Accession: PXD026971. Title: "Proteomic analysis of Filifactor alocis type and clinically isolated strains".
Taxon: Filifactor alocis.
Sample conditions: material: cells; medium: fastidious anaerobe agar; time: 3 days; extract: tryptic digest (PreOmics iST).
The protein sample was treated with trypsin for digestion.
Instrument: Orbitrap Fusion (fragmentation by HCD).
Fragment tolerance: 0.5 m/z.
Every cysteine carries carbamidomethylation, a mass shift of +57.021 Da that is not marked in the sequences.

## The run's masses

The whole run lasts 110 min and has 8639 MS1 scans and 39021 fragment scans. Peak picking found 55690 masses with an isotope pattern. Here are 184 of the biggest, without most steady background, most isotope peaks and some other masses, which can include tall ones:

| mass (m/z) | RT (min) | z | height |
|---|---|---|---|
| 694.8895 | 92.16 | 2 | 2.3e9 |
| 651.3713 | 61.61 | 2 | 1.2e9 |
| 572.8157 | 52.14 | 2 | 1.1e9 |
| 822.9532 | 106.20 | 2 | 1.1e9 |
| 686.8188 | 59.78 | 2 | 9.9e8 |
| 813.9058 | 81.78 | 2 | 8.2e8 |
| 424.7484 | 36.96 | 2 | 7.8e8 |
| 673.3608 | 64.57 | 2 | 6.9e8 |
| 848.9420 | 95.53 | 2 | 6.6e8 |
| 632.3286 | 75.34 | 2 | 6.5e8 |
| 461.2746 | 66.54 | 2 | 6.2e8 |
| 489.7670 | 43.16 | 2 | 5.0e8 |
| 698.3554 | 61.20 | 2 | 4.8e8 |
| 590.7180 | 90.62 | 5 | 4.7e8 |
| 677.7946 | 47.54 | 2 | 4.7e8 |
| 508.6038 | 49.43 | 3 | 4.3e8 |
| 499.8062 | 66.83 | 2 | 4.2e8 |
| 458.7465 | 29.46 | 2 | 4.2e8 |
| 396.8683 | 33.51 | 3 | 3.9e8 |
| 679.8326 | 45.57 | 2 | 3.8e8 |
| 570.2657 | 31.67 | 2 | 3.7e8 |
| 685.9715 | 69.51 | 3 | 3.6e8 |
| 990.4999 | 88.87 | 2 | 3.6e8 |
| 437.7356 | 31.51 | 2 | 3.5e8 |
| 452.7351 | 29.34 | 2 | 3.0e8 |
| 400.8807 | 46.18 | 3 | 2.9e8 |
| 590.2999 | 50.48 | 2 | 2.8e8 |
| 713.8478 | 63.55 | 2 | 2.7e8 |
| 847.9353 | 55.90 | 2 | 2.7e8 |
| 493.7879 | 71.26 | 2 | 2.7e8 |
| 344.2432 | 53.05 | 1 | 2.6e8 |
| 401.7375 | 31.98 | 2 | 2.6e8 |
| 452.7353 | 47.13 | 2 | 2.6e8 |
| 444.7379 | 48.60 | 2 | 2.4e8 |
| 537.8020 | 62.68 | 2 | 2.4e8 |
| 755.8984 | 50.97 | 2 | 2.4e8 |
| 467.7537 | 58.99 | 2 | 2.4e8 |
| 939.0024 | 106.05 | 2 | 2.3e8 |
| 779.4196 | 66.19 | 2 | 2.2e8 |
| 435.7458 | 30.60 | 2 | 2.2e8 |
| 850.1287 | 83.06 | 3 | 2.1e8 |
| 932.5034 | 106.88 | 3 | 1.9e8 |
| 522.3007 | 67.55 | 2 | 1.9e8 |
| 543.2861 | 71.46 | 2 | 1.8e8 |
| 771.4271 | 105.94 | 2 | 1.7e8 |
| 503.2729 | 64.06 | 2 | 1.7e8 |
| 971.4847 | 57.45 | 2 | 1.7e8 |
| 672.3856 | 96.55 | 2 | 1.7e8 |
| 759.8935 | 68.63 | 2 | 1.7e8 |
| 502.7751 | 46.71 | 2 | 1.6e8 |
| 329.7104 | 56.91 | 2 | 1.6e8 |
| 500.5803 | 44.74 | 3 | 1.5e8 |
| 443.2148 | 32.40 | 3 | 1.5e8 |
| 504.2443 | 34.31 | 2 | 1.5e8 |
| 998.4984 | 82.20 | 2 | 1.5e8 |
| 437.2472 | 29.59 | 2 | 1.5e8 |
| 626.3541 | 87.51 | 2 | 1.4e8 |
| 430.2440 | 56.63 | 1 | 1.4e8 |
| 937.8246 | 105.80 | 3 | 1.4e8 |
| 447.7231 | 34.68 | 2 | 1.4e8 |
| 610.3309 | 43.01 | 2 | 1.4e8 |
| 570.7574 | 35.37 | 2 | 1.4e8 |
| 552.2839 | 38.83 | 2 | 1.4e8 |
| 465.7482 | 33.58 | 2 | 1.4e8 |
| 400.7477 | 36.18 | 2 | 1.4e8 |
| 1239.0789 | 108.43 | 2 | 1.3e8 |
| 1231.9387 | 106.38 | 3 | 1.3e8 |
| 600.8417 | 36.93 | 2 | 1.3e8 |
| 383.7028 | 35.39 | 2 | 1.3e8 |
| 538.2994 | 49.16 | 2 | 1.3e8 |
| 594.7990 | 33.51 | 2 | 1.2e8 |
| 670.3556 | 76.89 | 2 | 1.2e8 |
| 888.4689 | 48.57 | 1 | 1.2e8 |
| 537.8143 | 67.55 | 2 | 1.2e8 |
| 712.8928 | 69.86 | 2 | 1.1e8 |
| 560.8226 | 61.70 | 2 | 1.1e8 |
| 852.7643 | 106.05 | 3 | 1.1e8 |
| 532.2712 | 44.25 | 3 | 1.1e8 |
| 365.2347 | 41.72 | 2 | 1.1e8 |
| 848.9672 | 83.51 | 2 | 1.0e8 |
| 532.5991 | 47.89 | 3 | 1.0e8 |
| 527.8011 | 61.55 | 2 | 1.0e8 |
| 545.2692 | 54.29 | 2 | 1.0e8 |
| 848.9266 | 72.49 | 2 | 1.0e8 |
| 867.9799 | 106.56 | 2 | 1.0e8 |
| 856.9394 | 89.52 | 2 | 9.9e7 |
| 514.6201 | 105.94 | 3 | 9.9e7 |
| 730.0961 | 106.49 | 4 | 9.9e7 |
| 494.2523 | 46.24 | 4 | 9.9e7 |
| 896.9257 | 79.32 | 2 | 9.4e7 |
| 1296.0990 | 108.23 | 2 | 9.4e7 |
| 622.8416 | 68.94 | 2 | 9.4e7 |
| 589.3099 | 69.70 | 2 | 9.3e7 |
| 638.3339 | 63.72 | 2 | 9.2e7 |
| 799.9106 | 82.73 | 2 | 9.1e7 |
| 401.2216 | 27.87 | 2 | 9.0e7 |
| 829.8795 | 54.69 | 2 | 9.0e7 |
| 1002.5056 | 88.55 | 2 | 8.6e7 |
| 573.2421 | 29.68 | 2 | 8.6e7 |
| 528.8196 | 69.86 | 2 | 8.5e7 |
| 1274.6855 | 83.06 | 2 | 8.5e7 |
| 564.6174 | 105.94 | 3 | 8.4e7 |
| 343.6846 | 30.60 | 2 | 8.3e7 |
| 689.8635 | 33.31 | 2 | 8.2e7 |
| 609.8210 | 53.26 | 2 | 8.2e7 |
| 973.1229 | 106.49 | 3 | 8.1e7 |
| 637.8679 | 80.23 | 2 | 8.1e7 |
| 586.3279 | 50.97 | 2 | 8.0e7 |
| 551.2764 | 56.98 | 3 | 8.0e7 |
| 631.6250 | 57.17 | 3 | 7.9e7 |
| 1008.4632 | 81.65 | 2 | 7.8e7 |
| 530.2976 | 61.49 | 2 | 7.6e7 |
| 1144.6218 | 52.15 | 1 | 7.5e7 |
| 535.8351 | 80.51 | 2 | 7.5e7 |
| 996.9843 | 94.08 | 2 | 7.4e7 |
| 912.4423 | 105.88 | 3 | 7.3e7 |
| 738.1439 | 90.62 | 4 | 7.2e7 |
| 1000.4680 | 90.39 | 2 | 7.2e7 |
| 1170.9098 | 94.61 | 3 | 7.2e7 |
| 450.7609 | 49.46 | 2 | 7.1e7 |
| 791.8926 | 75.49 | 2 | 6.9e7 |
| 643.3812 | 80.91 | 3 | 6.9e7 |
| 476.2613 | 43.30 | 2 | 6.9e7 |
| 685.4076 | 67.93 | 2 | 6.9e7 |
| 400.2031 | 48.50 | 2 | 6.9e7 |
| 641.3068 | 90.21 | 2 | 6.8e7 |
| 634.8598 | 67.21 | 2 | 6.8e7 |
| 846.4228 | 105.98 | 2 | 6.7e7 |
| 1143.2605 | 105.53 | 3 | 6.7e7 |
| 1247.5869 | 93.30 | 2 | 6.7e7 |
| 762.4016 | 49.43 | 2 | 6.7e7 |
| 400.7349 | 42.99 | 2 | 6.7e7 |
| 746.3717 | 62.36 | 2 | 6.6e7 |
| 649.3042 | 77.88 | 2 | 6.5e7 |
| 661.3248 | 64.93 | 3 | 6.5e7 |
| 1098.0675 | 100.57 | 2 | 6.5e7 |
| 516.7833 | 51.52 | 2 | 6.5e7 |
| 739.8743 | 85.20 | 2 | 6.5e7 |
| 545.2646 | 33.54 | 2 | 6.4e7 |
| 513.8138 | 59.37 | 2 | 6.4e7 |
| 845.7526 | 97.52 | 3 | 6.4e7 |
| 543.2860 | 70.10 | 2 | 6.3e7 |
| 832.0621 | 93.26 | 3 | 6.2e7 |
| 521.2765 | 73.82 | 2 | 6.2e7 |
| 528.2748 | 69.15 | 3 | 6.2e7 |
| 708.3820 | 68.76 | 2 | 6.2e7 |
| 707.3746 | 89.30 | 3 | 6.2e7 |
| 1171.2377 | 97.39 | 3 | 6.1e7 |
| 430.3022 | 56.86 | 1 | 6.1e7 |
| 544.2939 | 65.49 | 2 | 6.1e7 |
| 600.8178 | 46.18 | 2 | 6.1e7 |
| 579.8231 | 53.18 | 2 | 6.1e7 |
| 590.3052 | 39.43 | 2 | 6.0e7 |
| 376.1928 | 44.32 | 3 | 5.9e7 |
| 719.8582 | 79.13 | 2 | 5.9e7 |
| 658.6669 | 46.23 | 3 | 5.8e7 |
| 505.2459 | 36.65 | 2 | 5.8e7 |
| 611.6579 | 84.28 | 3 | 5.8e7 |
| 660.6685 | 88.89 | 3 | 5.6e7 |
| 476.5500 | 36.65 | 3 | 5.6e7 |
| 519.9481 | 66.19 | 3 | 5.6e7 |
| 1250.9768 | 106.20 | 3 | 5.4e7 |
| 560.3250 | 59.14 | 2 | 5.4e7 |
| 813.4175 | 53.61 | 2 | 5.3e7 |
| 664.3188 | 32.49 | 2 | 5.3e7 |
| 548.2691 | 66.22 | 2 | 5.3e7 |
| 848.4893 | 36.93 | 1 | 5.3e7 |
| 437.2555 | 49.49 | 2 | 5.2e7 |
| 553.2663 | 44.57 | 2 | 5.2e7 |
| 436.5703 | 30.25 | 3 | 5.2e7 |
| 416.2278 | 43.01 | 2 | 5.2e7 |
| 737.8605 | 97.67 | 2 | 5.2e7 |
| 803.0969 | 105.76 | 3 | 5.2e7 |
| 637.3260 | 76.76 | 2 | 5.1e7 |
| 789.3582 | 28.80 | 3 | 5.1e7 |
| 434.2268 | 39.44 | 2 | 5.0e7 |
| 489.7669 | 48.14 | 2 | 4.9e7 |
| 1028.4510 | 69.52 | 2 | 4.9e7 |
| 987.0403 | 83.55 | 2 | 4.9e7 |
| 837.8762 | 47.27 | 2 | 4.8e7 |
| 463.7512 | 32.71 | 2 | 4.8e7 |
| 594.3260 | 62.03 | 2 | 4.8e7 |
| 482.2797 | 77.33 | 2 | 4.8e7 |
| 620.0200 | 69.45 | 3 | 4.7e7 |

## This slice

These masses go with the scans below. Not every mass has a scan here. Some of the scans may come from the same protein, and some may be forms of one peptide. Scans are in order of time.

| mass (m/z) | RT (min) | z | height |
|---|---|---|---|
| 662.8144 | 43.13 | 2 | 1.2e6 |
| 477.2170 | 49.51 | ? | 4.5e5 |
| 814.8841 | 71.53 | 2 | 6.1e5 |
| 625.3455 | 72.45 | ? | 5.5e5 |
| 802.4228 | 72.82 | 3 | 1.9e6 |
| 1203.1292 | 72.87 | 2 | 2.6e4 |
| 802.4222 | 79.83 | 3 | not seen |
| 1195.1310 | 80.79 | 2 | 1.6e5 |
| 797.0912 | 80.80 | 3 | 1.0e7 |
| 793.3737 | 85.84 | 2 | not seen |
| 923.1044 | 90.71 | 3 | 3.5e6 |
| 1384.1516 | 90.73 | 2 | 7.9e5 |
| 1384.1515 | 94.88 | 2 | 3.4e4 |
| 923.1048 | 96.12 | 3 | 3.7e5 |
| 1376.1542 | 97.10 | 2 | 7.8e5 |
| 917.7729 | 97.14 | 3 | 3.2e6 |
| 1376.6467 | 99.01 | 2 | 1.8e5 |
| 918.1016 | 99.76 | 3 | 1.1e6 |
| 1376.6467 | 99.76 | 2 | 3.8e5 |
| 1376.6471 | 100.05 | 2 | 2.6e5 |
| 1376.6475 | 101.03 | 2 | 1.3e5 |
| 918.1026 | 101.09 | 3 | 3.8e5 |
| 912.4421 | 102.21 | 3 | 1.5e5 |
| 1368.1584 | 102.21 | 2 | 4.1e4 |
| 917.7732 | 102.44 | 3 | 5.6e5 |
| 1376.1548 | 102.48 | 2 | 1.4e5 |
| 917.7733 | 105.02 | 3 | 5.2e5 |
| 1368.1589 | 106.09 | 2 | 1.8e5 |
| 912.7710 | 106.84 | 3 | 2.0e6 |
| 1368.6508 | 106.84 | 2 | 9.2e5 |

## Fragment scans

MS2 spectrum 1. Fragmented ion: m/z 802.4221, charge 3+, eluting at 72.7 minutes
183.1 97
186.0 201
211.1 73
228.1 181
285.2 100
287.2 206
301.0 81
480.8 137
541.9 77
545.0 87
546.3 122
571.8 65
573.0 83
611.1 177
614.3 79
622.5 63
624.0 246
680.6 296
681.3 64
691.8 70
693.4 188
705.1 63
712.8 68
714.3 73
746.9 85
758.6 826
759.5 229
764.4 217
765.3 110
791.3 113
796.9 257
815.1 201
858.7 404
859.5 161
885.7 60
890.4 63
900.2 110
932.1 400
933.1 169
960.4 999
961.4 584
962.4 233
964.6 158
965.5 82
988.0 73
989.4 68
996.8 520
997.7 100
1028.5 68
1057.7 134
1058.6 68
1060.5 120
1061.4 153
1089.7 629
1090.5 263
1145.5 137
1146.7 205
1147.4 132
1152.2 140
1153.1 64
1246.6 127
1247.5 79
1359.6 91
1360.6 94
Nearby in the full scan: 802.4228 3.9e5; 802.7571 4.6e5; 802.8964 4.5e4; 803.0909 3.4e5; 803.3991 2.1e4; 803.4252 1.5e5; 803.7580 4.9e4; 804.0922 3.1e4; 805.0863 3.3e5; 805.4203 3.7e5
Labelled peaks:
546.3 → y6
693.4 → y7
764.4 → y8
960.4 → y10
480.8 → y10++
545.0 → y11++
1145.5 → y12
1246.6 → y13
624.0 → y13++
1359.6 → y14
680.6 → y14++
758.6 → y16++
815.1 → y17++
858.7 → y18++
932.1 → y19++
996.8 → y20++
1061.4 → y21++
1089.7 → y22++
1146.7 → y23++
228.1 → b2
285.2 → b3
890.4 → b8
211.1 → b2-NH3
1028.5 → b10-H2O
714.3 → b14-H2O++
765.3 → y8 13C
961.4 → y10 13C
1247.5 → y13 13C
1360.6 → y14 13C
Proposed peptides:
1. LNGEEM[+15.9949]SIGVITGKPVAFGGSLGR, 99%

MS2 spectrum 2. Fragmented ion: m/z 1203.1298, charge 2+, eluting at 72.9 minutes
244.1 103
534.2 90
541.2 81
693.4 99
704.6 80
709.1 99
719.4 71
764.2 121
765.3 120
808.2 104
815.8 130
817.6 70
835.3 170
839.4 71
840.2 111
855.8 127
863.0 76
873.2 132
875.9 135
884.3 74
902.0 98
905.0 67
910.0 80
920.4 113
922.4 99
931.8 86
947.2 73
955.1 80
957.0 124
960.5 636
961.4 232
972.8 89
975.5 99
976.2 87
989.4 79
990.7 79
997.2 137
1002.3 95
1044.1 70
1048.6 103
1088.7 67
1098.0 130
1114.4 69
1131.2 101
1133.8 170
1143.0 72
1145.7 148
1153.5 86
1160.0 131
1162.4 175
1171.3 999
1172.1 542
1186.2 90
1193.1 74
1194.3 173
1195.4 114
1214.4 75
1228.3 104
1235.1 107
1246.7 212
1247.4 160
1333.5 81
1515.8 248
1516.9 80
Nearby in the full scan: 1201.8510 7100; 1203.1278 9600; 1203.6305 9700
The same neutral mass as scan 1, at another charge and at about the same time. The peaks in common include scan 1's y7, y8, y10, y12 and y13.
Labelled peaks:
693.4 → y7
764.2 → y8
960.5 → y10
1088.7 → y11
1145.7 → y12
1246.7 → y13
1515.8 → y16
947.2 → b9
873.2 → b8-NH3
1194.3 → prec-H2O++
961.4 → y10 13C
1516.9 → y16 13C
Proposed peptides:
1. LNGEEM[+15.9949]SIGVITGKPVAFGGSLGR, 90%

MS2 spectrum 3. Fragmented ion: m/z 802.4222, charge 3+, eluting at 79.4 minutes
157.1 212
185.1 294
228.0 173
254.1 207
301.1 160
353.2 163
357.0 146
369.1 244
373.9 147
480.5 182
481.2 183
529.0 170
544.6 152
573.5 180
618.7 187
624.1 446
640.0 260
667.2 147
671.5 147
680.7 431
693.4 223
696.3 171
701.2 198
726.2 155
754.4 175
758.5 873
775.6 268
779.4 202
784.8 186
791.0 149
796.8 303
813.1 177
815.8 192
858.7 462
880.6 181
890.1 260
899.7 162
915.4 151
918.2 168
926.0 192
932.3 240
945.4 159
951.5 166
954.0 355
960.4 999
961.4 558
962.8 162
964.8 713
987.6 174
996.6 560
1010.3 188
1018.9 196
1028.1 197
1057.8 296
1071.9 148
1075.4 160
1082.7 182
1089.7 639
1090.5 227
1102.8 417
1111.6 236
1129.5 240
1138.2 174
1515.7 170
Same neutral mass as scan 2, at another charge, but 6 min later. The peaks in common include scan 2's y7, y10 and y16.
Labelled peaks:
693.4 → y7
960.4 → y10
573.5 → y12++
624.1 → y13++
680.7 → y14++
1515.7 → y16
758.5 → y16++
858.7 → y18++
932.3 → y19++
996.6 → y20++
1089.7 → y22++
228.0 → b2
157.1 → y1-H2O
671.5 → y14-H2O++
987.6 → b20++ or y20-H2O++
796.8 → prec-H2O+++
961.4 → y10 13C
Proposed peptides:
1. LNGEEM[+15.9949]SIGVITGKPVAFGGSLGR, 99%

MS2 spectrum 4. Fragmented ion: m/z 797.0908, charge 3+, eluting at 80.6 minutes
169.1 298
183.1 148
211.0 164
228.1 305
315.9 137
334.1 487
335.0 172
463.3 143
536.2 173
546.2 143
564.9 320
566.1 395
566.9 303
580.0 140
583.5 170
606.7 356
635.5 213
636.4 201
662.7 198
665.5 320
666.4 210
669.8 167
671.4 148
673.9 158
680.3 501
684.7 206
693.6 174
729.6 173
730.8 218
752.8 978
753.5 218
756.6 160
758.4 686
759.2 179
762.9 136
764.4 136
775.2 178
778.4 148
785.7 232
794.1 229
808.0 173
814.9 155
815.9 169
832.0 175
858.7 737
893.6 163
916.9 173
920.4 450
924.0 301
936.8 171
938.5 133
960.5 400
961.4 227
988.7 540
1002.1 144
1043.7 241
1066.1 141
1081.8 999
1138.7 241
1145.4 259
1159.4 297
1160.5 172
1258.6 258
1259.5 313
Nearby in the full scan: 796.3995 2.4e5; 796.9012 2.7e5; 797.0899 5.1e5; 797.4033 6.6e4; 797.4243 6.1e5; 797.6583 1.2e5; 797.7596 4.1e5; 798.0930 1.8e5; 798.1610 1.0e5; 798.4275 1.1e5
Compared with scan 1, the neutral mass is about 15.99 Da lighter. Recurring here: scan 1's b2, y6, y8, y10, y14++, y16++, y17++ and y18++. Moved by the same mass, divided by the ion's charge: that scan's y19++ to 924.0, y20++ to 988.7, y22++ to 1081.8, y23++ to 1138.7.
Labelled peaks:
546.2 → y6
764.4 → y8
960.5 → y10
680.3 → y14++
758.4 → y16++
814.9 → y17++
858.7 → y18++
924.0 → y19++
988.7 → y20++
1081.8 → y22++
1138.7 → y23++
228.1 → b2
211.0 → b2-NH3
961.4 → y10 13C
Proposed peptides:
1. LNGEEMSIGVITGKPVAFGGSLGR, 99%

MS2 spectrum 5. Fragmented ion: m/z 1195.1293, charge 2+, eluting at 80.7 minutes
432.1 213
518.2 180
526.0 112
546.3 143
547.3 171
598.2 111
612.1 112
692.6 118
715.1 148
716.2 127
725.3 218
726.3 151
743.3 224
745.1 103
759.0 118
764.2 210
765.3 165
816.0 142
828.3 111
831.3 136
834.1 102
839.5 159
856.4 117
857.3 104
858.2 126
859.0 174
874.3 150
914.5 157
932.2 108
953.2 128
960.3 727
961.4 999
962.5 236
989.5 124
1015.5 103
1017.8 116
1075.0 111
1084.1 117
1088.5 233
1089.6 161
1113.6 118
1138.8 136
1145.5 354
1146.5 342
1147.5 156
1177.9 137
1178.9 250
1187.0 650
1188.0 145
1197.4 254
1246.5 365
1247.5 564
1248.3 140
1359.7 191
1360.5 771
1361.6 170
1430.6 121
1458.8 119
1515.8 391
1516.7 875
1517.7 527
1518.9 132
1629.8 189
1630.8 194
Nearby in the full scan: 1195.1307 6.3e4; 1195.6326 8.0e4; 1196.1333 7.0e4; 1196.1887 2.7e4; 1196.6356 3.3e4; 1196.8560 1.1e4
Same neutral mass as scan 4, in a different charge state and at about the same time. Recurring here: that scan's y6, y8 and y10.
Labelled peaks:
432.1 → y4
546.3 → y6
764.2 → y8
960.3 → y10
1088.5 → y11
1145.5 → y12
1246.5 → y13
1359.7 → y14
1458.8 → y15
1515.8 → y16
874.3 → b8
526.0 → b5-NH3
1187.0 → prec-NH3++
1089.6 → y11 13C
Proposed peptides:
1. LNGEEMSIGVITGKPVAFGGSLGR, 99%

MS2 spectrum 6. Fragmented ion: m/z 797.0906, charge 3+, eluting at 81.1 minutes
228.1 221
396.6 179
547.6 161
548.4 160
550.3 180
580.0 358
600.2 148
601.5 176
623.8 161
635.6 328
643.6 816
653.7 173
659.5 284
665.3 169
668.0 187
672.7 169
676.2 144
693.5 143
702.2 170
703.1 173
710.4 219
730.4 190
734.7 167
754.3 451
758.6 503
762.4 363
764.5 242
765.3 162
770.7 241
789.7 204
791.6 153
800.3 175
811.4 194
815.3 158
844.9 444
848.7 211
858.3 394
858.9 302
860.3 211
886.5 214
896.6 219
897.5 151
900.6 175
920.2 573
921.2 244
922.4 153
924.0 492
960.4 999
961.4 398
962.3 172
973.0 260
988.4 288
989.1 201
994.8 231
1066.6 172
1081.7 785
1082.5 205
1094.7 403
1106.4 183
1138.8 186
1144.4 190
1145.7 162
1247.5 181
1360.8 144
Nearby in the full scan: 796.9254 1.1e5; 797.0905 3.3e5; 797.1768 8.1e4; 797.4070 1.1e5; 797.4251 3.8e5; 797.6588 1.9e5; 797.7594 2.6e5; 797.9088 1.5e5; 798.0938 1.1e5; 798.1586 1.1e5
Same precursor as scan 4 and at about the same time. The peaks in common include scan 4's y10, y16++, y17++, y18++, y19++, y20++, y22++ and y23++.
Labelled peaks:
693.5 → y7
764.5 → y8
960.4 → y10
1145.7 → y12
623.8 → y13++
758.6 → y16++
815.3 → y17++
858.3 → y18++
924.0 → y19++
988.4 → y20++
659.5 → y20+++
1081.7 → y22++
1138.8 → y23++
228.1 → b2
961.4 → y10 13C
Proposed peptides:
1. LNGEEMSIGVITGKPVAFGGSLGR, 99%

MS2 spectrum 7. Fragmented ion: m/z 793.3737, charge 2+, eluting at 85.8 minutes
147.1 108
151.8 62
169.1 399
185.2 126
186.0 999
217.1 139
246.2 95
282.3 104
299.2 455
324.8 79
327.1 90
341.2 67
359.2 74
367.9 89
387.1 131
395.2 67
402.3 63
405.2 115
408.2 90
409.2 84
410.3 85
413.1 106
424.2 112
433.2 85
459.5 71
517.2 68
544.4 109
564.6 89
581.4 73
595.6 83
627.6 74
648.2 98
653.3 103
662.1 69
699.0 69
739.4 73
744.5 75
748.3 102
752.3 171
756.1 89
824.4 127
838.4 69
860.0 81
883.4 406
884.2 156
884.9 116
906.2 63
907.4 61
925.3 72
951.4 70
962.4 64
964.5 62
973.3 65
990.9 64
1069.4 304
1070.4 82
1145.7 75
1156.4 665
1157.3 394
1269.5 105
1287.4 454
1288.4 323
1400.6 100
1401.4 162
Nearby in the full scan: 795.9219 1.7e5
Labelled peaks:
147.1 → y1
246.2 → y2
653.3 → y5
752.3 → y6
883.4 → y7
1069.4 → y8
1156.4 → y9
1287.4 → y10
1400.6 → y11
186.0 → b2
299.2 → b3
517.2 → b5
433.2 → y7-H2O++
1269.5 → y10-H2O
169.1 → b2-NH3
282.3 → b3-NH3
413.1 → b4-NH3
402.3 → a4
884.2 → y7 13C
1070.4 → y8 13C
1157.3 → y9 13C
1288.4 → y10 13C
Proposed peptides:
1. GQIMSWMVDEYVK, 99%

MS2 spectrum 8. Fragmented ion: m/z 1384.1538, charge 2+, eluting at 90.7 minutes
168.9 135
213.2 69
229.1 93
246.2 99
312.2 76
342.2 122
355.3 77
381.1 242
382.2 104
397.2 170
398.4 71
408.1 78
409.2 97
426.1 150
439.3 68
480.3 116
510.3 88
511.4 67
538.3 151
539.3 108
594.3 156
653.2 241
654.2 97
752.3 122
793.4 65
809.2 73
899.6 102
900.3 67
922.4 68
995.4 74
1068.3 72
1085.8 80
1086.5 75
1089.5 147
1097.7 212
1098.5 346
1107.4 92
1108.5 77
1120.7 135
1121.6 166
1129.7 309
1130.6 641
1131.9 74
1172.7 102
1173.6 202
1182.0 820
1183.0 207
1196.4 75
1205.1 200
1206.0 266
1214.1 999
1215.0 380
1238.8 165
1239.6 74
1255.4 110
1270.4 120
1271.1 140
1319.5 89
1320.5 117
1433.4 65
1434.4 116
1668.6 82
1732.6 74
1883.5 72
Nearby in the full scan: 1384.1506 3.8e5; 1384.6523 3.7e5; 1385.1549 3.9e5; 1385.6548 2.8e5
Against scan 7, the neutral mass is about 1181.56 Da heavier. The peaks in common include that scan's y2, y5 and y6.
Labelled peaks:
246.2 → y2
409.2 → y3
538.3 → y4
653.2 → y5
752.3 → y6
899.6 → y7
1172.7 → y9
1319.5 → y10
809.2 → y13++
1129.7 → y19++
1270.4 → y22++
229.1 → b2
342.2 → b3
439.3 → b4
510.3 → b5
1068.3 → y8-NH3
1120.7 → y19-H2O++
793.4 → a8
654.2 → y5 13C
Proposed peptides:
1. IDIPAPDVNTNGQIM[+15.9949]SWM[+15.9949]VDEYVK, 99%

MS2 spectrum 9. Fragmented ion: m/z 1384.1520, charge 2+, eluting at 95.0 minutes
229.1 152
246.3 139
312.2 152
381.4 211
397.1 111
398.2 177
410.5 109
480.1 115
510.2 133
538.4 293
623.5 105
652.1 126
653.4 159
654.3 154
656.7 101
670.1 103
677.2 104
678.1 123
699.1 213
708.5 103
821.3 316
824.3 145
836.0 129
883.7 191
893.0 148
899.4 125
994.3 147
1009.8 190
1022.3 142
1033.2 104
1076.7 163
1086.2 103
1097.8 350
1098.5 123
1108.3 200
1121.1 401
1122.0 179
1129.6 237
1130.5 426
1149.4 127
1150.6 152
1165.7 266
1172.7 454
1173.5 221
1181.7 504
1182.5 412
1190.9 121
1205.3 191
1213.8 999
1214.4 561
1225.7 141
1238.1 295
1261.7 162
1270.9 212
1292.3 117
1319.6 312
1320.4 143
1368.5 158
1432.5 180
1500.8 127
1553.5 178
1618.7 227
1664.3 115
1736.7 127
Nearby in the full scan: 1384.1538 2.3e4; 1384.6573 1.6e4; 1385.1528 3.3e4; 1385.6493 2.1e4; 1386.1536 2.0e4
The same precursor as scan 8, but 4 min later. Shared peaks include that scan's b5, y2, y4, y5, y7, y9, y10 and y19++.
Labelled peaks:
246.3 → y2
538.4 → y4
653.4 → y5
899.4 → y7
1172.7 → y9
1319.6 → y10
1432.5 → y11
1129.6 → y19++
1213.8 → y21++
229.1 → b2
510.2 → b5
821.3 → b8
1150.6 → b11
1173.5 → y9 13C
Proposed peptides:
1. IDIPAPDVNTNGQIM[+15.9949]SWM[+15.9949]VDEYVK, 99%

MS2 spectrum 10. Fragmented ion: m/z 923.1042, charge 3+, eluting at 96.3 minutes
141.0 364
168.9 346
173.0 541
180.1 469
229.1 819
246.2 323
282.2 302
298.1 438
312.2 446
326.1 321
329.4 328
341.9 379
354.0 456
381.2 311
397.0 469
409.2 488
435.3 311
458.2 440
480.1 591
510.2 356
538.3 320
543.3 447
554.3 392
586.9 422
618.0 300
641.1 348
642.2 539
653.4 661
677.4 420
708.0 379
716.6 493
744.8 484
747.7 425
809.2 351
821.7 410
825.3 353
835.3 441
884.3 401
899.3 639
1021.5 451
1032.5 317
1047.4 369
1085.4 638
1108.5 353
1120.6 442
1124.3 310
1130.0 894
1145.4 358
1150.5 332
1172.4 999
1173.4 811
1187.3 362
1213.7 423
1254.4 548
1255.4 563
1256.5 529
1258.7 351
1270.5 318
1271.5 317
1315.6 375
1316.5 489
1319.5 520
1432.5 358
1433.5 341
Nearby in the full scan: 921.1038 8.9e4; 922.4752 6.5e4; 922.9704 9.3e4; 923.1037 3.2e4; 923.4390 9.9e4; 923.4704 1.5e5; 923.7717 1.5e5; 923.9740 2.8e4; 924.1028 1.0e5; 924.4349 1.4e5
The same neutral mass as scan 9, at another charge. Recurring here: that scan's b11, y2, y4, y7, y9, y10, y11 and y21++.
Labelled peaks:
246.2 → y2
409.2 → y3
538.3 → y4
899.3 → y7
1085.4 → y8
1172.4 → y9
1319.5 → y10
1432.5 → y11
809.2 → y13++
1213.7 → y21++
1270.5 → y22++
229.1 → b2
510.2 → b5
1150.5 → b11
1173.4 → y9 13C
1433.5 → y11 13C
Proposed peptides:
1. IDIPAPDVNTNGQIM[+15.9949]SWM[+15.9949]VDEYVK, 99%

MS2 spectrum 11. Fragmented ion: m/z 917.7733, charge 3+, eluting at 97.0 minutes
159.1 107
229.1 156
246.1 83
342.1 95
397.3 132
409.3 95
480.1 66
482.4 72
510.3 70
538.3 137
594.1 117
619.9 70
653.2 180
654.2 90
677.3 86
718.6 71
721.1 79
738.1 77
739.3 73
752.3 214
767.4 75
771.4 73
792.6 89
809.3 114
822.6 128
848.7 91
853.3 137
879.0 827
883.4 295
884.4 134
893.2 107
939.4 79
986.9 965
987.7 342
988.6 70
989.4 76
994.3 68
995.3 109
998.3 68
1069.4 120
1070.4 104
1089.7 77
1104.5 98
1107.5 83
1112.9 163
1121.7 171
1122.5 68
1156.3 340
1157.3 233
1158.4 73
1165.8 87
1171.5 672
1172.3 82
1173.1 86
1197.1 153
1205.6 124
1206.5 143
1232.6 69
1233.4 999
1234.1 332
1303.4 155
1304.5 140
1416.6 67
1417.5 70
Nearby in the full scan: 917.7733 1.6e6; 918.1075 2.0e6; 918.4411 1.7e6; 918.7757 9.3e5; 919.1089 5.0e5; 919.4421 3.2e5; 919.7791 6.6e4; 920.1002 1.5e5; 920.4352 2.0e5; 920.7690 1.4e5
Against scan 9, this peptide measures about 15.99 Da lighter. The peaks in common include scan 9's b5, y2, y4 and y5. Moved by the same mass, divided by the ion's charge: scan 9's y7 to 883.4, y9 to 1156.3, y10 to 1303.4, y11 to 1416.6, y19++ to 1121.7.
Labelled peaks:
246.1 → y2
409.3 → y3
538.3 → y4
653.2 → y5
752.3 → y6
883.4 → y7
1069.4 → y8
1156.3 → y9
1303.4 → y10
1416.6 → y11
1121.7 → y19++
1205.6 → y21++
342.1 → b3
510.3 → b5
1107.5 → b20++
229.1 → b2 or y2-NH3
159.1 → imm(W)
654.2 → y5 13C
884.4 → y7 13C
1070.4 → y8 13C
1304.5 → y10 13C
1417.5 → y11 13C
Proposed peptides:
1. IDIPAPDVNTNGQIM[+15.9949]SWMVDEYVK, 99%

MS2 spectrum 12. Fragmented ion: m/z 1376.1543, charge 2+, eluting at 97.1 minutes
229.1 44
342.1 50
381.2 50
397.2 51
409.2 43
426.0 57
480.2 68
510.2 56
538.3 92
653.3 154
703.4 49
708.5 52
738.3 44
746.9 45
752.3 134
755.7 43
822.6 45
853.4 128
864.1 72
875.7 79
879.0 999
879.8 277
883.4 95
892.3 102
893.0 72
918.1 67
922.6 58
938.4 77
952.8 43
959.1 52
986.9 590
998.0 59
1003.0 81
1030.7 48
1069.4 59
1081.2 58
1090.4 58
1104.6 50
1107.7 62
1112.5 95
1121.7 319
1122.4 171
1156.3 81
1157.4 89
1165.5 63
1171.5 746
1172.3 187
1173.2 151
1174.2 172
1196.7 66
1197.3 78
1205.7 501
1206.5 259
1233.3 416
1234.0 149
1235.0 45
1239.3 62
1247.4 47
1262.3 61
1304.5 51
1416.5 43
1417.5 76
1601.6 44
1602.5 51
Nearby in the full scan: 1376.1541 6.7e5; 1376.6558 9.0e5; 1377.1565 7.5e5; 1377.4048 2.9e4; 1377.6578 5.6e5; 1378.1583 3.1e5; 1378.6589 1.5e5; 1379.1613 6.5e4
The same neutral mass as scan 11, at another charge and at about the same time. Recurring here: scan 11's y4, y5, y6, y7, y8, y11, y19++ and y21++.
Labelled peaks:
409.2 → y3
538.3 → y4
653.3 → y5
752.3 → y6
883.4 → y7
1069.4 → y8
1416.5 → y11
1601.6 → y13
1121.7 → y19++
1157.4 → y20++
1205.7 → y21++
1262.3 → y22++
342.1 → b3
510.2 → b5
1112.5 → y19-H2O++
1602.5 → y13 13C
Proposed peptides:
1. IDIPAPDVNTNGQIM[+15.9949]SWMVDEYVK, 90%
2. IDIPAPDVNTNGQIMSWM[+15.9949]VDEYVK, 10%
The doubt is over which residue is modified.

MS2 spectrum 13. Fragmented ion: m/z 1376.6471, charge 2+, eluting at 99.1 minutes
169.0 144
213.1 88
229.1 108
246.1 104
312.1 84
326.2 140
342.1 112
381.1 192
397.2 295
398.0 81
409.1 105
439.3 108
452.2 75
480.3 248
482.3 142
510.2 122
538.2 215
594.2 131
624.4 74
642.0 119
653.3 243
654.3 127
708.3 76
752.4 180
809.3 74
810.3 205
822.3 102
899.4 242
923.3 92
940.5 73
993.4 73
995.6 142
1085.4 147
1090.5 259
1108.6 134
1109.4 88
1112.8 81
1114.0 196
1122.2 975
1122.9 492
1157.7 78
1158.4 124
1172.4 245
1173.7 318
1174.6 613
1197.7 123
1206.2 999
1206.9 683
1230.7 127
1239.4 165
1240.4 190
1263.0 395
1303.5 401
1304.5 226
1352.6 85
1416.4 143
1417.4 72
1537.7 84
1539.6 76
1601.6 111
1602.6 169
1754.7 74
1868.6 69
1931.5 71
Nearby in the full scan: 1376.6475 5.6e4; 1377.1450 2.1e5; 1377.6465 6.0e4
Relative to scan 11, the neutral mass is about 0.98 Da heavier. Shared peaks include scan 11's y2, y3, y4, y5, y6, y10, y11 and y19++.
Labelled peaks:
246.1 → y2
409.1 → y3
538.2 → y4
653.3 → y5
752.4 → y6
899.4 → y7
1085.4 → y8
1172.4 → y9
1303.5 → y10
1416.4 → y11
1601.6 → y13
1931.5 → y16
1122.2 → y19++
1157.7 → y20++
1206.2 → y21++
1263.0 → y22++
229.1 → b2
342.1 → b3
439.3 → b4
510.2 → b5
482.3 → a5
654.3 → y5 13C
1304.5 → y10 13C
1417.4 → y11 13C
Proposed peptides:
1. IDIPAPDVNTN[+0.9840]GQIMSWM[+15.9949]VDEYVK, 60%
2. IDIPAPDVN[+0.9840]TNGQIMSWM[+15.9949]VDEYVK, 15%
3. IDIPAPDVNTNGQ[+0.9840]IMSWM[+15.9949]VDEYVK, 10%
4. none of these, 15%
The doubt is over which residue is modified.

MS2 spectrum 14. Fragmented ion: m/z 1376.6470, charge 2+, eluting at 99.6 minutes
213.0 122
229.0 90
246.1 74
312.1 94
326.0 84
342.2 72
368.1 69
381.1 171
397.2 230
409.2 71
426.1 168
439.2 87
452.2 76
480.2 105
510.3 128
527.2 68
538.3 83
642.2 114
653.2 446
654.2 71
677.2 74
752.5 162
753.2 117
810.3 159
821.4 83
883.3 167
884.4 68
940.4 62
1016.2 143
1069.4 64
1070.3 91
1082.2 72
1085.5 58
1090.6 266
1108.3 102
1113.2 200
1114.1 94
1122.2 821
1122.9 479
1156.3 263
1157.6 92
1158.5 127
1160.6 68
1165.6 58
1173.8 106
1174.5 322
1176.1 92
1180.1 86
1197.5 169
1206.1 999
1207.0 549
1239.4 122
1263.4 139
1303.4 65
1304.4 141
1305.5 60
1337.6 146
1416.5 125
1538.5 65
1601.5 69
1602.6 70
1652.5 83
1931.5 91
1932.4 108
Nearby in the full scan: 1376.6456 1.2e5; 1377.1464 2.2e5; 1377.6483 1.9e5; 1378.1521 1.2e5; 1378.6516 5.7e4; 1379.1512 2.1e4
Compared with scan 11, the neutral mass is about 0.98 Da heavier. Shared peaks include that scan's y5, y6, y7, y8, y9, y10, y11 and y19++.
Labelled peaks:
246.1 → y2
409.2 → y3
538.3 → y4
653.2 → y5
752.5 → y6
883.3 → y7
1069.4 → y8
1156.3 → y9
1303.4 → y10
1416.5 → y11
1601.5 → y13
1931.5 → y16
1016.2 → y17++
1122.2 → y19++
1157.6 → y20++
1206.1 → y21++
229.0 → b2
342.2 → b3
439.2 → b4
510.3 → b5
821.4 → b8
654.2 → y5 13C
884.4 → y7 13C
1602.6 → y13 13C
1932.4 → y16 13C
Proposed peptides:
1. IDIPAPDVNTN[+0.9840]GQIM[+15.9949]SWMVDEYVK, 75%
2. IDIPAPDVN[+0.9840]TNGQIM[+15.9949]SWMVDEYVK, 15%
3. IDIPAPDVNTNGQ[+0.9840]IM[+15.9949]SWMVDEYVK, 5%
The doubt is over which residue is modified.

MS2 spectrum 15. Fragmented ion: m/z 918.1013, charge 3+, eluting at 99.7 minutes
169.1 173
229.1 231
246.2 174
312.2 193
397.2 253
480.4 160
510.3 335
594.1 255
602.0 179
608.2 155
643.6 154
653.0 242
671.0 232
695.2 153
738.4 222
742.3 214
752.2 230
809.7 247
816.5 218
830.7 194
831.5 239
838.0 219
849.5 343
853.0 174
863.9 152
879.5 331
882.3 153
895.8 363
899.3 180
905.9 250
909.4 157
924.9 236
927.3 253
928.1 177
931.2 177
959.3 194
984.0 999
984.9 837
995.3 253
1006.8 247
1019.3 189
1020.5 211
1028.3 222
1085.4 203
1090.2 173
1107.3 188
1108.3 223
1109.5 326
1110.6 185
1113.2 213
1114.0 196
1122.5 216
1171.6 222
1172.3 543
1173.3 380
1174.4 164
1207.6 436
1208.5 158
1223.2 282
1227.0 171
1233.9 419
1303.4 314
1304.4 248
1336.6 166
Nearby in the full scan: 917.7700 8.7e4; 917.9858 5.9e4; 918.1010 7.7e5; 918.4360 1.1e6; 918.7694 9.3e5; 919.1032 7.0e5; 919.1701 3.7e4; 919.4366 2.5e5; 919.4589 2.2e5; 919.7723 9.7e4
Compared with scan 11, the neutral mass is about 0.98 Da heavier. The peaks in common include that scan's b5, y2, y5, y6 and y10.
Labelled peaks:
246.2 → y2
653.0 → y5
752.2 → y6
899.3 → y7
1085.4 → y8
1172.3 → y9
1303.4 → y10
909.4 → y15++
510.3 → b5
1336.6 → b13
927.3 → b17++
1108.3 → b20++
882.3 → y7-NH3
1019.3 → b10-NH3
229.1 → b2 or y2-NH3
1173.3 → y9 13C
1304.4 → y10 13C
Proposed peptides:
1. IDIPAPDVNTN[+0.9840]GQIMSWM[+15.9949]VDEYVK, 80%
2. IDIPAPDVN[+0.9840]TNGQIMSWM[+15.9949]VDEYVK, 10%
3. IDIPAPDVNTNGQ[+0.9840]IMSWM[+15.9949]VDEYVK, 5%
The doubt is over which residue is modified.

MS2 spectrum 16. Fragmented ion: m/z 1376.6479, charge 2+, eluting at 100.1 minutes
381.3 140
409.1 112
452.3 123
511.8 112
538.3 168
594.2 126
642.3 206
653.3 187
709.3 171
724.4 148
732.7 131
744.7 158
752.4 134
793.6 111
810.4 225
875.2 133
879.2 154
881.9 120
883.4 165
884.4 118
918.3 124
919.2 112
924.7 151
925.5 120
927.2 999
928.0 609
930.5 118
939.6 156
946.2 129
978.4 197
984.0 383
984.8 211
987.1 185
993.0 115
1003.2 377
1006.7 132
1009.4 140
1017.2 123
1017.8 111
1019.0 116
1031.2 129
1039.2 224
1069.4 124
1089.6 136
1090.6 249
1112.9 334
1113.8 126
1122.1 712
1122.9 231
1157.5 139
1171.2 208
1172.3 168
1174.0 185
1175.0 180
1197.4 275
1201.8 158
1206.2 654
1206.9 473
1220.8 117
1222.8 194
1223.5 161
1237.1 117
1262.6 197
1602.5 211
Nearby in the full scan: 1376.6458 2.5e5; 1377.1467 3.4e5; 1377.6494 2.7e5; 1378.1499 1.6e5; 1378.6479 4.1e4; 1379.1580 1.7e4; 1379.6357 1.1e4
Labelled peaks:
409.1 → y3
538.3 → y4
653.3 → y5
752.4 → y6
883.4 → y7
1069.4 → y8
1122.1 → y19++
1157.5 → y20++
1206.2 → y21++
1262.6 → y22++
918.3 → b9-NH3
884.4 → y7 13C
Proposed peptides:
1. IDIPAPDVNTN[+0.9840]GQIM[+15.9949]SWMVDEYVK, 25%
2. IDIPAPDVNTNGQ[+0.9840]IM[+15.9949]SWMVDEYVK, 20%
3. IDIPAPDVN[+0.9840]TNGQIM[+15.9949]SWMVDEYVK, 5%
4. none of these, 50%
The doubt is over which residue is modified.

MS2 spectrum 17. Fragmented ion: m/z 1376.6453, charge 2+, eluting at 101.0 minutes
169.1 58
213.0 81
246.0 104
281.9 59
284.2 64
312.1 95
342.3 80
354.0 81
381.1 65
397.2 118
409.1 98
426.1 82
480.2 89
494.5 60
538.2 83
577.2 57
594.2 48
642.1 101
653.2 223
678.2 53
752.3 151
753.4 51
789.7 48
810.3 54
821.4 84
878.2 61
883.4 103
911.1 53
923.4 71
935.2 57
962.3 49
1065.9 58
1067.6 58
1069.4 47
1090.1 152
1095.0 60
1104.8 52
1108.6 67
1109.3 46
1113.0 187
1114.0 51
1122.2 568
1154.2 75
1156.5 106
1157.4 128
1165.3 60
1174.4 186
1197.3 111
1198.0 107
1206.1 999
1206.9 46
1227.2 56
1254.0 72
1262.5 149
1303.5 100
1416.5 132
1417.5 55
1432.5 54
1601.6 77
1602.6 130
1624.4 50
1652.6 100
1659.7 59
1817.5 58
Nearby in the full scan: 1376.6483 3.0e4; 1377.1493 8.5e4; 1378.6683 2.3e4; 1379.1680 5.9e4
Compared with scan 11, the neutral mass is about 0.98 Da heavier. Recurring here: that scan's y6, y7, y8, y9, y10, y11, y19++ and y21++.
Labelled peaks:
246.0 → y2
409.1 → y3
538.2 → y4
653.2 → y5
752.3 → y6
883.4 → y7
1069.4 → y8
1156.5 → y9
1303.5 → y10
1416.5 → y11
1601.6 → y13
1122.2 → y19++
1157.4 → y20++
1206.1 → y21++
1262.5 → y22++
342.3 → b3
821.4 → b8
1113.0 → y19-H2O++
1432.5 → b14-NH3
753.4 → y6 13C
1417.5 → y11 13C
Proposed peptides:
1. IDIPAPDVNTN[+0.9840]GQIM[+15.9949]SWMVDEYVK, 85%
2. IDIPAPDVNTNGQ[+0.9840]IM[+15.9949]SWMVDEYVK, 10%
The doubt is over which residue is modified.

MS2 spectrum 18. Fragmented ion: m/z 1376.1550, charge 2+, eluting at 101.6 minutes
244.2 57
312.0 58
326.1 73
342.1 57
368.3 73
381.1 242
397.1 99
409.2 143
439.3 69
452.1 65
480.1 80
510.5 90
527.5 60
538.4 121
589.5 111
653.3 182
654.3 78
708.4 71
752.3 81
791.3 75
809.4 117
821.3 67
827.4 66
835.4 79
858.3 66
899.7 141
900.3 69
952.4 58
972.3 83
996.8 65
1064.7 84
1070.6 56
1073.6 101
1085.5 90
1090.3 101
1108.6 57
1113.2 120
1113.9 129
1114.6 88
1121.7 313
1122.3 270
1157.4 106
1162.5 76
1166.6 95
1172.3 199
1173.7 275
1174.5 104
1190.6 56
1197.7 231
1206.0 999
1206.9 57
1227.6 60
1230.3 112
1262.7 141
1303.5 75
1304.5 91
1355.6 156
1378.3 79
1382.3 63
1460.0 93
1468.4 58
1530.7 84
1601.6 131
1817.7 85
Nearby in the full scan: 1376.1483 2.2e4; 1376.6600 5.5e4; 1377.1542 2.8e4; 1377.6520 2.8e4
Same precursor as scan 12, but 4 min later. A modification may sit on another residue here, which would move the fragments between the two sites. Recurring here: scan 12's y3, y4, y5, y6, y13, y19++, y20++ and y21++.
Labelled peaks:
409.2 → y3
538.4 → y4
653.3 → y5
752.3 → y6
1085.5 → y8
1172.3 → y9
1303.5 → y10
1601.6 → y13
858.3 → y14++
1121.7 → y19++
1157.4 → y20++
1206.0 → y21++
342.1 → b3
439.3 → b4
510.5 → b5
821.3 → b8
589.5 → b6-H2O
1190.6 → b12-NH3
654.3 → y5 13C
Proposed peptides:
1. IDIPAPDVNTNGQIMSWM[+15.9949]VDEYVK, 99%

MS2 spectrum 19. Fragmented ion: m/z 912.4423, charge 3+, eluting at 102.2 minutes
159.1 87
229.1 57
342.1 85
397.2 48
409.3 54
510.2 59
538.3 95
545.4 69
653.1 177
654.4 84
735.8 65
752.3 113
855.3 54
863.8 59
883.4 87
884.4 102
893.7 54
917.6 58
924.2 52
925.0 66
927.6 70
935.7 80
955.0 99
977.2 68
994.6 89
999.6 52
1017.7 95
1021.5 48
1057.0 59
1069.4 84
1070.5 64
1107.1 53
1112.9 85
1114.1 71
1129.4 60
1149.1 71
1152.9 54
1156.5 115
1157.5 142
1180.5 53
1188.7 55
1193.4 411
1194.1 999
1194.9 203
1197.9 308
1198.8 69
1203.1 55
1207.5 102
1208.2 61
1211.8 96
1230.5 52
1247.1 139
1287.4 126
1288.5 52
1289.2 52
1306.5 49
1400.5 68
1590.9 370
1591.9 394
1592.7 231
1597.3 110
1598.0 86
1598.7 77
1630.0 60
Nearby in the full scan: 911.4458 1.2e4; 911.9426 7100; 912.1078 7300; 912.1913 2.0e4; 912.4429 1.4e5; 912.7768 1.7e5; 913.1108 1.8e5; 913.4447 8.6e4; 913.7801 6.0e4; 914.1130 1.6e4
Compared with scan 12, this peptide measures about 15.99 Da lighter. The peaks in common include that scan's b3, b5, y3, y4, y5, y6, y7 and y8. Moved by the same mass, divided by the ion's charge: scan 12's y11 to 1400.5, y20++ to 1149.1, y21++ to 1197.9.
Labelled peaks:
409.3 → y3
538.3 → y4
653.1 → y5
752.3 → y6
883.4 → y7
1069.4 → y8
1156.5 → y9
1287.4 → y10
1400.5 → y11
1149.1 → y20++
1197.9 → y21++
342.1 → b3
510.2 → b5
1207.5 → b12
1188.7 → y21-H2O++
159.1 → imm(W)
1070.5 → y8 13C
1288.5 → y10 13C
Proposed peptides:
1. IDIPAPDVNTNGQIMSWMVDEYVK, 99%

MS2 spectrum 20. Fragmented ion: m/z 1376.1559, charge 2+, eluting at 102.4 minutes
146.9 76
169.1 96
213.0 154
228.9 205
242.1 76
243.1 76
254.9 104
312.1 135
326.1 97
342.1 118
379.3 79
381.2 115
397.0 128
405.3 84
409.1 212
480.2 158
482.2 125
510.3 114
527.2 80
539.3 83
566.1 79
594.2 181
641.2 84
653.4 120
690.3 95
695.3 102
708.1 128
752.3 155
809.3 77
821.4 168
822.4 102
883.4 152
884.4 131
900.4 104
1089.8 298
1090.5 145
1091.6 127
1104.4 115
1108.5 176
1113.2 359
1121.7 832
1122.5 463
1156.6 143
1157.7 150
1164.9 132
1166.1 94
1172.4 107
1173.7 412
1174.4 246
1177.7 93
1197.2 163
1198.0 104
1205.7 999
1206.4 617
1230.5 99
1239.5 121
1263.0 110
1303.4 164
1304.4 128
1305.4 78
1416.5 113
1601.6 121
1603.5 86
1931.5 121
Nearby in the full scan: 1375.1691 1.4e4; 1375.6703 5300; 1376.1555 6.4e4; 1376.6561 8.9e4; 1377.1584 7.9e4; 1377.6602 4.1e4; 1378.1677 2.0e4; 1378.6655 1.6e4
Same neutral mass as scan 11, at another charge, but 5 min later. Recurring here: that scan's y5, y6, y7, y9, y10, y11, y19++ and y21++.
Labelled peaks:
146.9 → y1
409.1 → y3
653.4 → y5
752.3 → y6
883.4 → y7
1156.6 → y9
1303.4 → y10
1416.5 → y11
1601.6 → y13
1121.7 → y19++
1205.7 → y21++
228.9 → b2
342.1 → b3
510.3 → b5
821.4 → b8
482.2 → a5
822.4 → b8 13C
1304.4 → y10 13C
Proposed peptides:
1. IDIPAPDVNTNGQIM[+15.9949]SWMVDEYVK, 98%

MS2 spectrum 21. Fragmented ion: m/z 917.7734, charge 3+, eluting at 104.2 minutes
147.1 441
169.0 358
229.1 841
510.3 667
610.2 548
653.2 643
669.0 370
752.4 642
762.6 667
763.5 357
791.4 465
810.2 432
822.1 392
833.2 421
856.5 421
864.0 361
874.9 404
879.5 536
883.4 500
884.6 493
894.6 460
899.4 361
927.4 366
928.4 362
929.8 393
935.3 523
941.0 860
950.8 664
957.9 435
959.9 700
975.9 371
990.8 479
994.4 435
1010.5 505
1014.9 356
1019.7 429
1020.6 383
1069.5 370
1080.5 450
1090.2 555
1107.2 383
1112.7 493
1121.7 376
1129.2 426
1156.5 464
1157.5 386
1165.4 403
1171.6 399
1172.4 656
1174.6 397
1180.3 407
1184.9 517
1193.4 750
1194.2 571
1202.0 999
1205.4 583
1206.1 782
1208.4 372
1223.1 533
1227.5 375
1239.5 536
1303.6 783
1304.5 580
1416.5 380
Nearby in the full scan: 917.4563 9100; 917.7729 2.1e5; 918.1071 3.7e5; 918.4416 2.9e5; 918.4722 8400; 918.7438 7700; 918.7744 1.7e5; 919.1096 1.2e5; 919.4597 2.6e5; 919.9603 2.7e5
Same precursor as scan 11, but 7 min later. Recurring here: scan 11's y6, y7, y8, y9, y10, y11, y19++ and y21++.
Labelled peaks:
147.1 → y1
653.2 → y5
752.4 → y6
883.4 → y7
1069.5 → y8
1156.5 → y9
1303.6 → y10
1416.5 → y11
1121.7 → y19++
1205.4 → y21++
229.1 → b2
510.3 → b5
935.3 → b17++ or b9
1157.5 → y9 13C
1304.5 → y10 13C
Proposed peptides:
1. IDIPAPDVNTNGQIM[+15.9949]SWMVDEYVK, 80%
2. IDIPAPDVNTNGQIMSWM[+15.9949]VDEYVK, 15%
The doubt is over which residue is modified.

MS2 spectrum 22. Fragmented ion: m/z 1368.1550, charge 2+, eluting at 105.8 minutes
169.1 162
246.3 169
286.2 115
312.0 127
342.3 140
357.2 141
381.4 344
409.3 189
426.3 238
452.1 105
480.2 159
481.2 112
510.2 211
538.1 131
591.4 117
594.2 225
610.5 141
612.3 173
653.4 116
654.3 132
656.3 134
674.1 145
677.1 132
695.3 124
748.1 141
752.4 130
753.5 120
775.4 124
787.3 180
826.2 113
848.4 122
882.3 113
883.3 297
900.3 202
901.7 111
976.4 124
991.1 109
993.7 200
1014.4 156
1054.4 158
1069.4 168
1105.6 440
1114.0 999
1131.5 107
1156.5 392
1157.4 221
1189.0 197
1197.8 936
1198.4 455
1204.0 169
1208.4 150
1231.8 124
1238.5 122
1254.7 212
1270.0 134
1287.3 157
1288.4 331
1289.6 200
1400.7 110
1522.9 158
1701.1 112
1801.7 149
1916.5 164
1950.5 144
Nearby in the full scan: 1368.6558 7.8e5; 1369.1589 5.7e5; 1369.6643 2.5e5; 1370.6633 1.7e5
Same neutral mass as scan 19, at another charge, but 4 min later. The peaks in common include scan 19's y3, y5, y6, y7, y8, y9, y11 and y21++.
Labelled peaks:
246.3 → y2
409.3 → y3
653.4 → y5
752.4 → y6
883.3 → y7
1069.4 → y8
1156.5 → y9
1400.7 → y11
1114.0 → y19++
1197.8 → y21++
342.3 → b3
510.2 → b5
1157.4 → y9 13C
Proposed peptides:
1. IDIPAPDVNTNGQIMSWMVDEYVK, 99%

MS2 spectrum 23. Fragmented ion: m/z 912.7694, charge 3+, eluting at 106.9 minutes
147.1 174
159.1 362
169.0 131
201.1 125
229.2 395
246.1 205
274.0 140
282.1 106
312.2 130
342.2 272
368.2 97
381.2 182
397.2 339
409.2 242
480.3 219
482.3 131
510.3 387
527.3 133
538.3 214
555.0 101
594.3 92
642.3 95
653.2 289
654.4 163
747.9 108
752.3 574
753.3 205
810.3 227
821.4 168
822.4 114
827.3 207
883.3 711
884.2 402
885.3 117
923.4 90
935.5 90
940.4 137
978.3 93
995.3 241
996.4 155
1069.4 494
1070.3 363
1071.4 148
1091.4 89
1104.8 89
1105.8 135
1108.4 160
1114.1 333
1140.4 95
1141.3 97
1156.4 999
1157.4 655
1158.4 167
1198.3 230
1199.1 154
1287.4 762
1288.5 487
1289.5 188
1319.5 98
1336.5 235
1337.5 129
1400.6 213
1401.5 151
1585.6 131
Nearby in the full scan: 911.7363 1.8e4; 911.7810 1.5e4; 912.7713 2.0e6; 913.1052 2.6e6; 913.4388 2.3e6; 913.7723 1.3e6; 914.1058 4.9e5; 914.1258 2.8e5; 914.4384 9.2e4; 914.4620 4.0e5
Against scan 19, this peptide measures about 0.98 Da heavier. Recurring here: scan 19's y5, y6, y7, y8, y9, y10, y11 and y21++.
Labelled peaks:
147.1 → y1
246.1 → y2
409.2 → y3
538.3 → y4
653.2 → y5
752.3 → y6
883.3 → y7
1069.4 → y8
1156.4 → y9
1287.4 → y10
1400.6 → y11
1585.6 → y13
1114.1 → y19++
1198.3 → y21++
229.2 → b2
342.2 → b3
510.3 → b5
821.4 → b8
935.5 → b9
1336.5 → b13
1140.4 → y20-H2O++
201.1 → a2
482.3 → a5
159.1 → imm(W)
654.4 → y5 13C
753.3 → y6 13C
822.4 → b8 13C
884.2 → y7 13C
1070.3 → y8 13C
1157.4 → y9 13C
1288.5 → y10 13C
1337.5 → b13 13C
1401.5 → y11 13C
Proposed peptides:
1. IDIPAPDVNTN[+0.9840]GQIMSWMVDEYVK, 85%
2. IDIPAPDVN[+0.9840]TNGQIMSWMVDEYVK, 5%
The doubt is over which residue is modified.

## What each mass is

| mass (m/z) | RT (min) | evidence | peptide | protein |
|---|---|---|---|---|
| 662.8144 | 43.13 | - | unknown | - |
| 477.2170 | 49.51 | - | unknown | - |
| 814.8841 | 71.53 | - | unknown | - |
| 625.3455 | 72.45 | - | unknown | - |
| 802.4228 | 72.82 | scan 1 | LNGEEM[+15.9949]SIGVITGKPVAFGGSLGR | gluD |
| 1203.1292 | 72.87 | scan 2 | LNGEEM[+15.9949]SIGVITGKPVAFGGSLGR | gluD |
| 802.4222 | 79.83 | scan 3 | LNGEEM[+15.9949]SIGVITGKPVAFGGSLGR | gluD |
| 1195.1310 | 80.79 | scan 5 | LNGEEMSIGVITGKPVAFGGSLGR | gluD |
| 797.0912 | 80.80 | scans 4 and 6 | LNGEEMSIGVITGKPVAFGGSLGR | gluD |
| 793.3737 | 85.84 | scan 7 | GQIMSWMVDEYVK | gluD |
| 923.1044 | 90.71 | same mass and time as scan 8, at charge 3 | IDIPAPDVNTNGQIM[+15.9949]SWM[+15.9949]VDEYVK | gluD |
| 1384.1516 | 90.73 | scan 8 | IDIPAPDVNTNGQIM[+15.9949]SWM[+15.9949]VDEYVK | gluD |
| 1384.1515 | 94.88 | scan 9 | IDIPAPDVNTNGQIM[+15.9949]SWM[+15.9949]VDEYVK | gluD |
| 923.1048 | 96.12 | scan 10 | IDIPAPDVNTNGQIM[+15.9949]SWM[+15.9949]VDEYVK | gluD |
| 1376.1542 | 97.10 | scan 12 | IDIPAPDVNTNGQIM[+15.9949]SWMVDEYVK (site uncertain) | gluD |
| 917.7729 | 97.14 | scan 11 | IDIPAPDVNTNGQIM[+15.9949]SWMVDEYVK | gluD |
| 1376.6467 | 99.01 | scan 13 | IDIPAPDVNTN[+0.9840]GQIMSWM[+15.9949]VDEYVK (site uncertain) | gluD |
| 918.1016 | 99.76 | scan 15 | IDIPAPDVNTN[+0.9840]GQIMSWM[+15.9949]VDEYVK (site uncertain) | gluD |
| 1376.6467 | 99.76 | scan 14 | IDIPAPDVNTN[+0.9840]GQIM[+15.9949]SWMVDEYVK (site uncertain) | gluD |
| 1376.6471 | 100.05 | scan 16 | IDIPAPDVNTN[+0.9840]GQIM[+15.9949]SWMVDEYVK (only a guess) | gluD, if the peptide is right |
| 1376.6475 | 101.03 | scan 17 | IDIPAPDVNTN[+0.9840]GQIM[+15.9949]SWMVDEYVK (site uncertain) | gluD |
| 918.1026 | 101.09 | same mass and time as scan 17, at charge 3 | IDIPAPDVNTN[+0.9840]GQIM[+15.9949]SWMVDEYVK (site uncertain) | gluD |
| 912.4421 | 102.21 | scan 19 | IDIPAPDVNTNGQIMSWMVDEYVK | gluD |
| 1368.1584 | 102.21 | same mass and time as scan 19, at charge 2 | IDIPAPDVNTNGQIMSWMVDEYVK | gluD |
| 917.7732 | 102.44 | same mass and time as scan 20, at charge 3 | IDIPAPDVNTNGQIM[+15.9949]SWMVDEYVK | gluD |
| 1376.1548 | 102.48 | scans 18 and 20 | IDIPAPDVNTNGQIMSWM[+15.9949]VDEYVK | gluD |
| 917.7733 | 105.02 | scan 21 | IDIPAPDVNTNGQIM[+15.9949]SWMVDEYVK (site uncertain) | gluD |
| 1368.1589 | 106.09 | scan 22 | IDIPAPDVNTNGQIMSWMVDEYVK | gluD |
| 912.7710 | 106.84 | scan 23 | IDIPAPDVNTN[+0.9840]GQIMSWMVDEYVK (site uncertain) | gluD |
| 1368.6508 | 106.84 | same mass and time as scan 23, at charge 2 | IDIPAPDVNTN[+0.9840]GQIMSWMVDEYVK (site uncertain) | gluD |

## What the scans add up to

- Scans 1, 2, 3, 4, 5, 6, 7, 8, 9, 10, 11, 12, 13, 14, 15, 17, 18, 19, 20, 21, 22 and 23: 3 peptides of Glutamate dehydrogenase (gluD, D6GU59). These scans cover residues 140-187 of its 423 residues. Scan 16 may belong here too.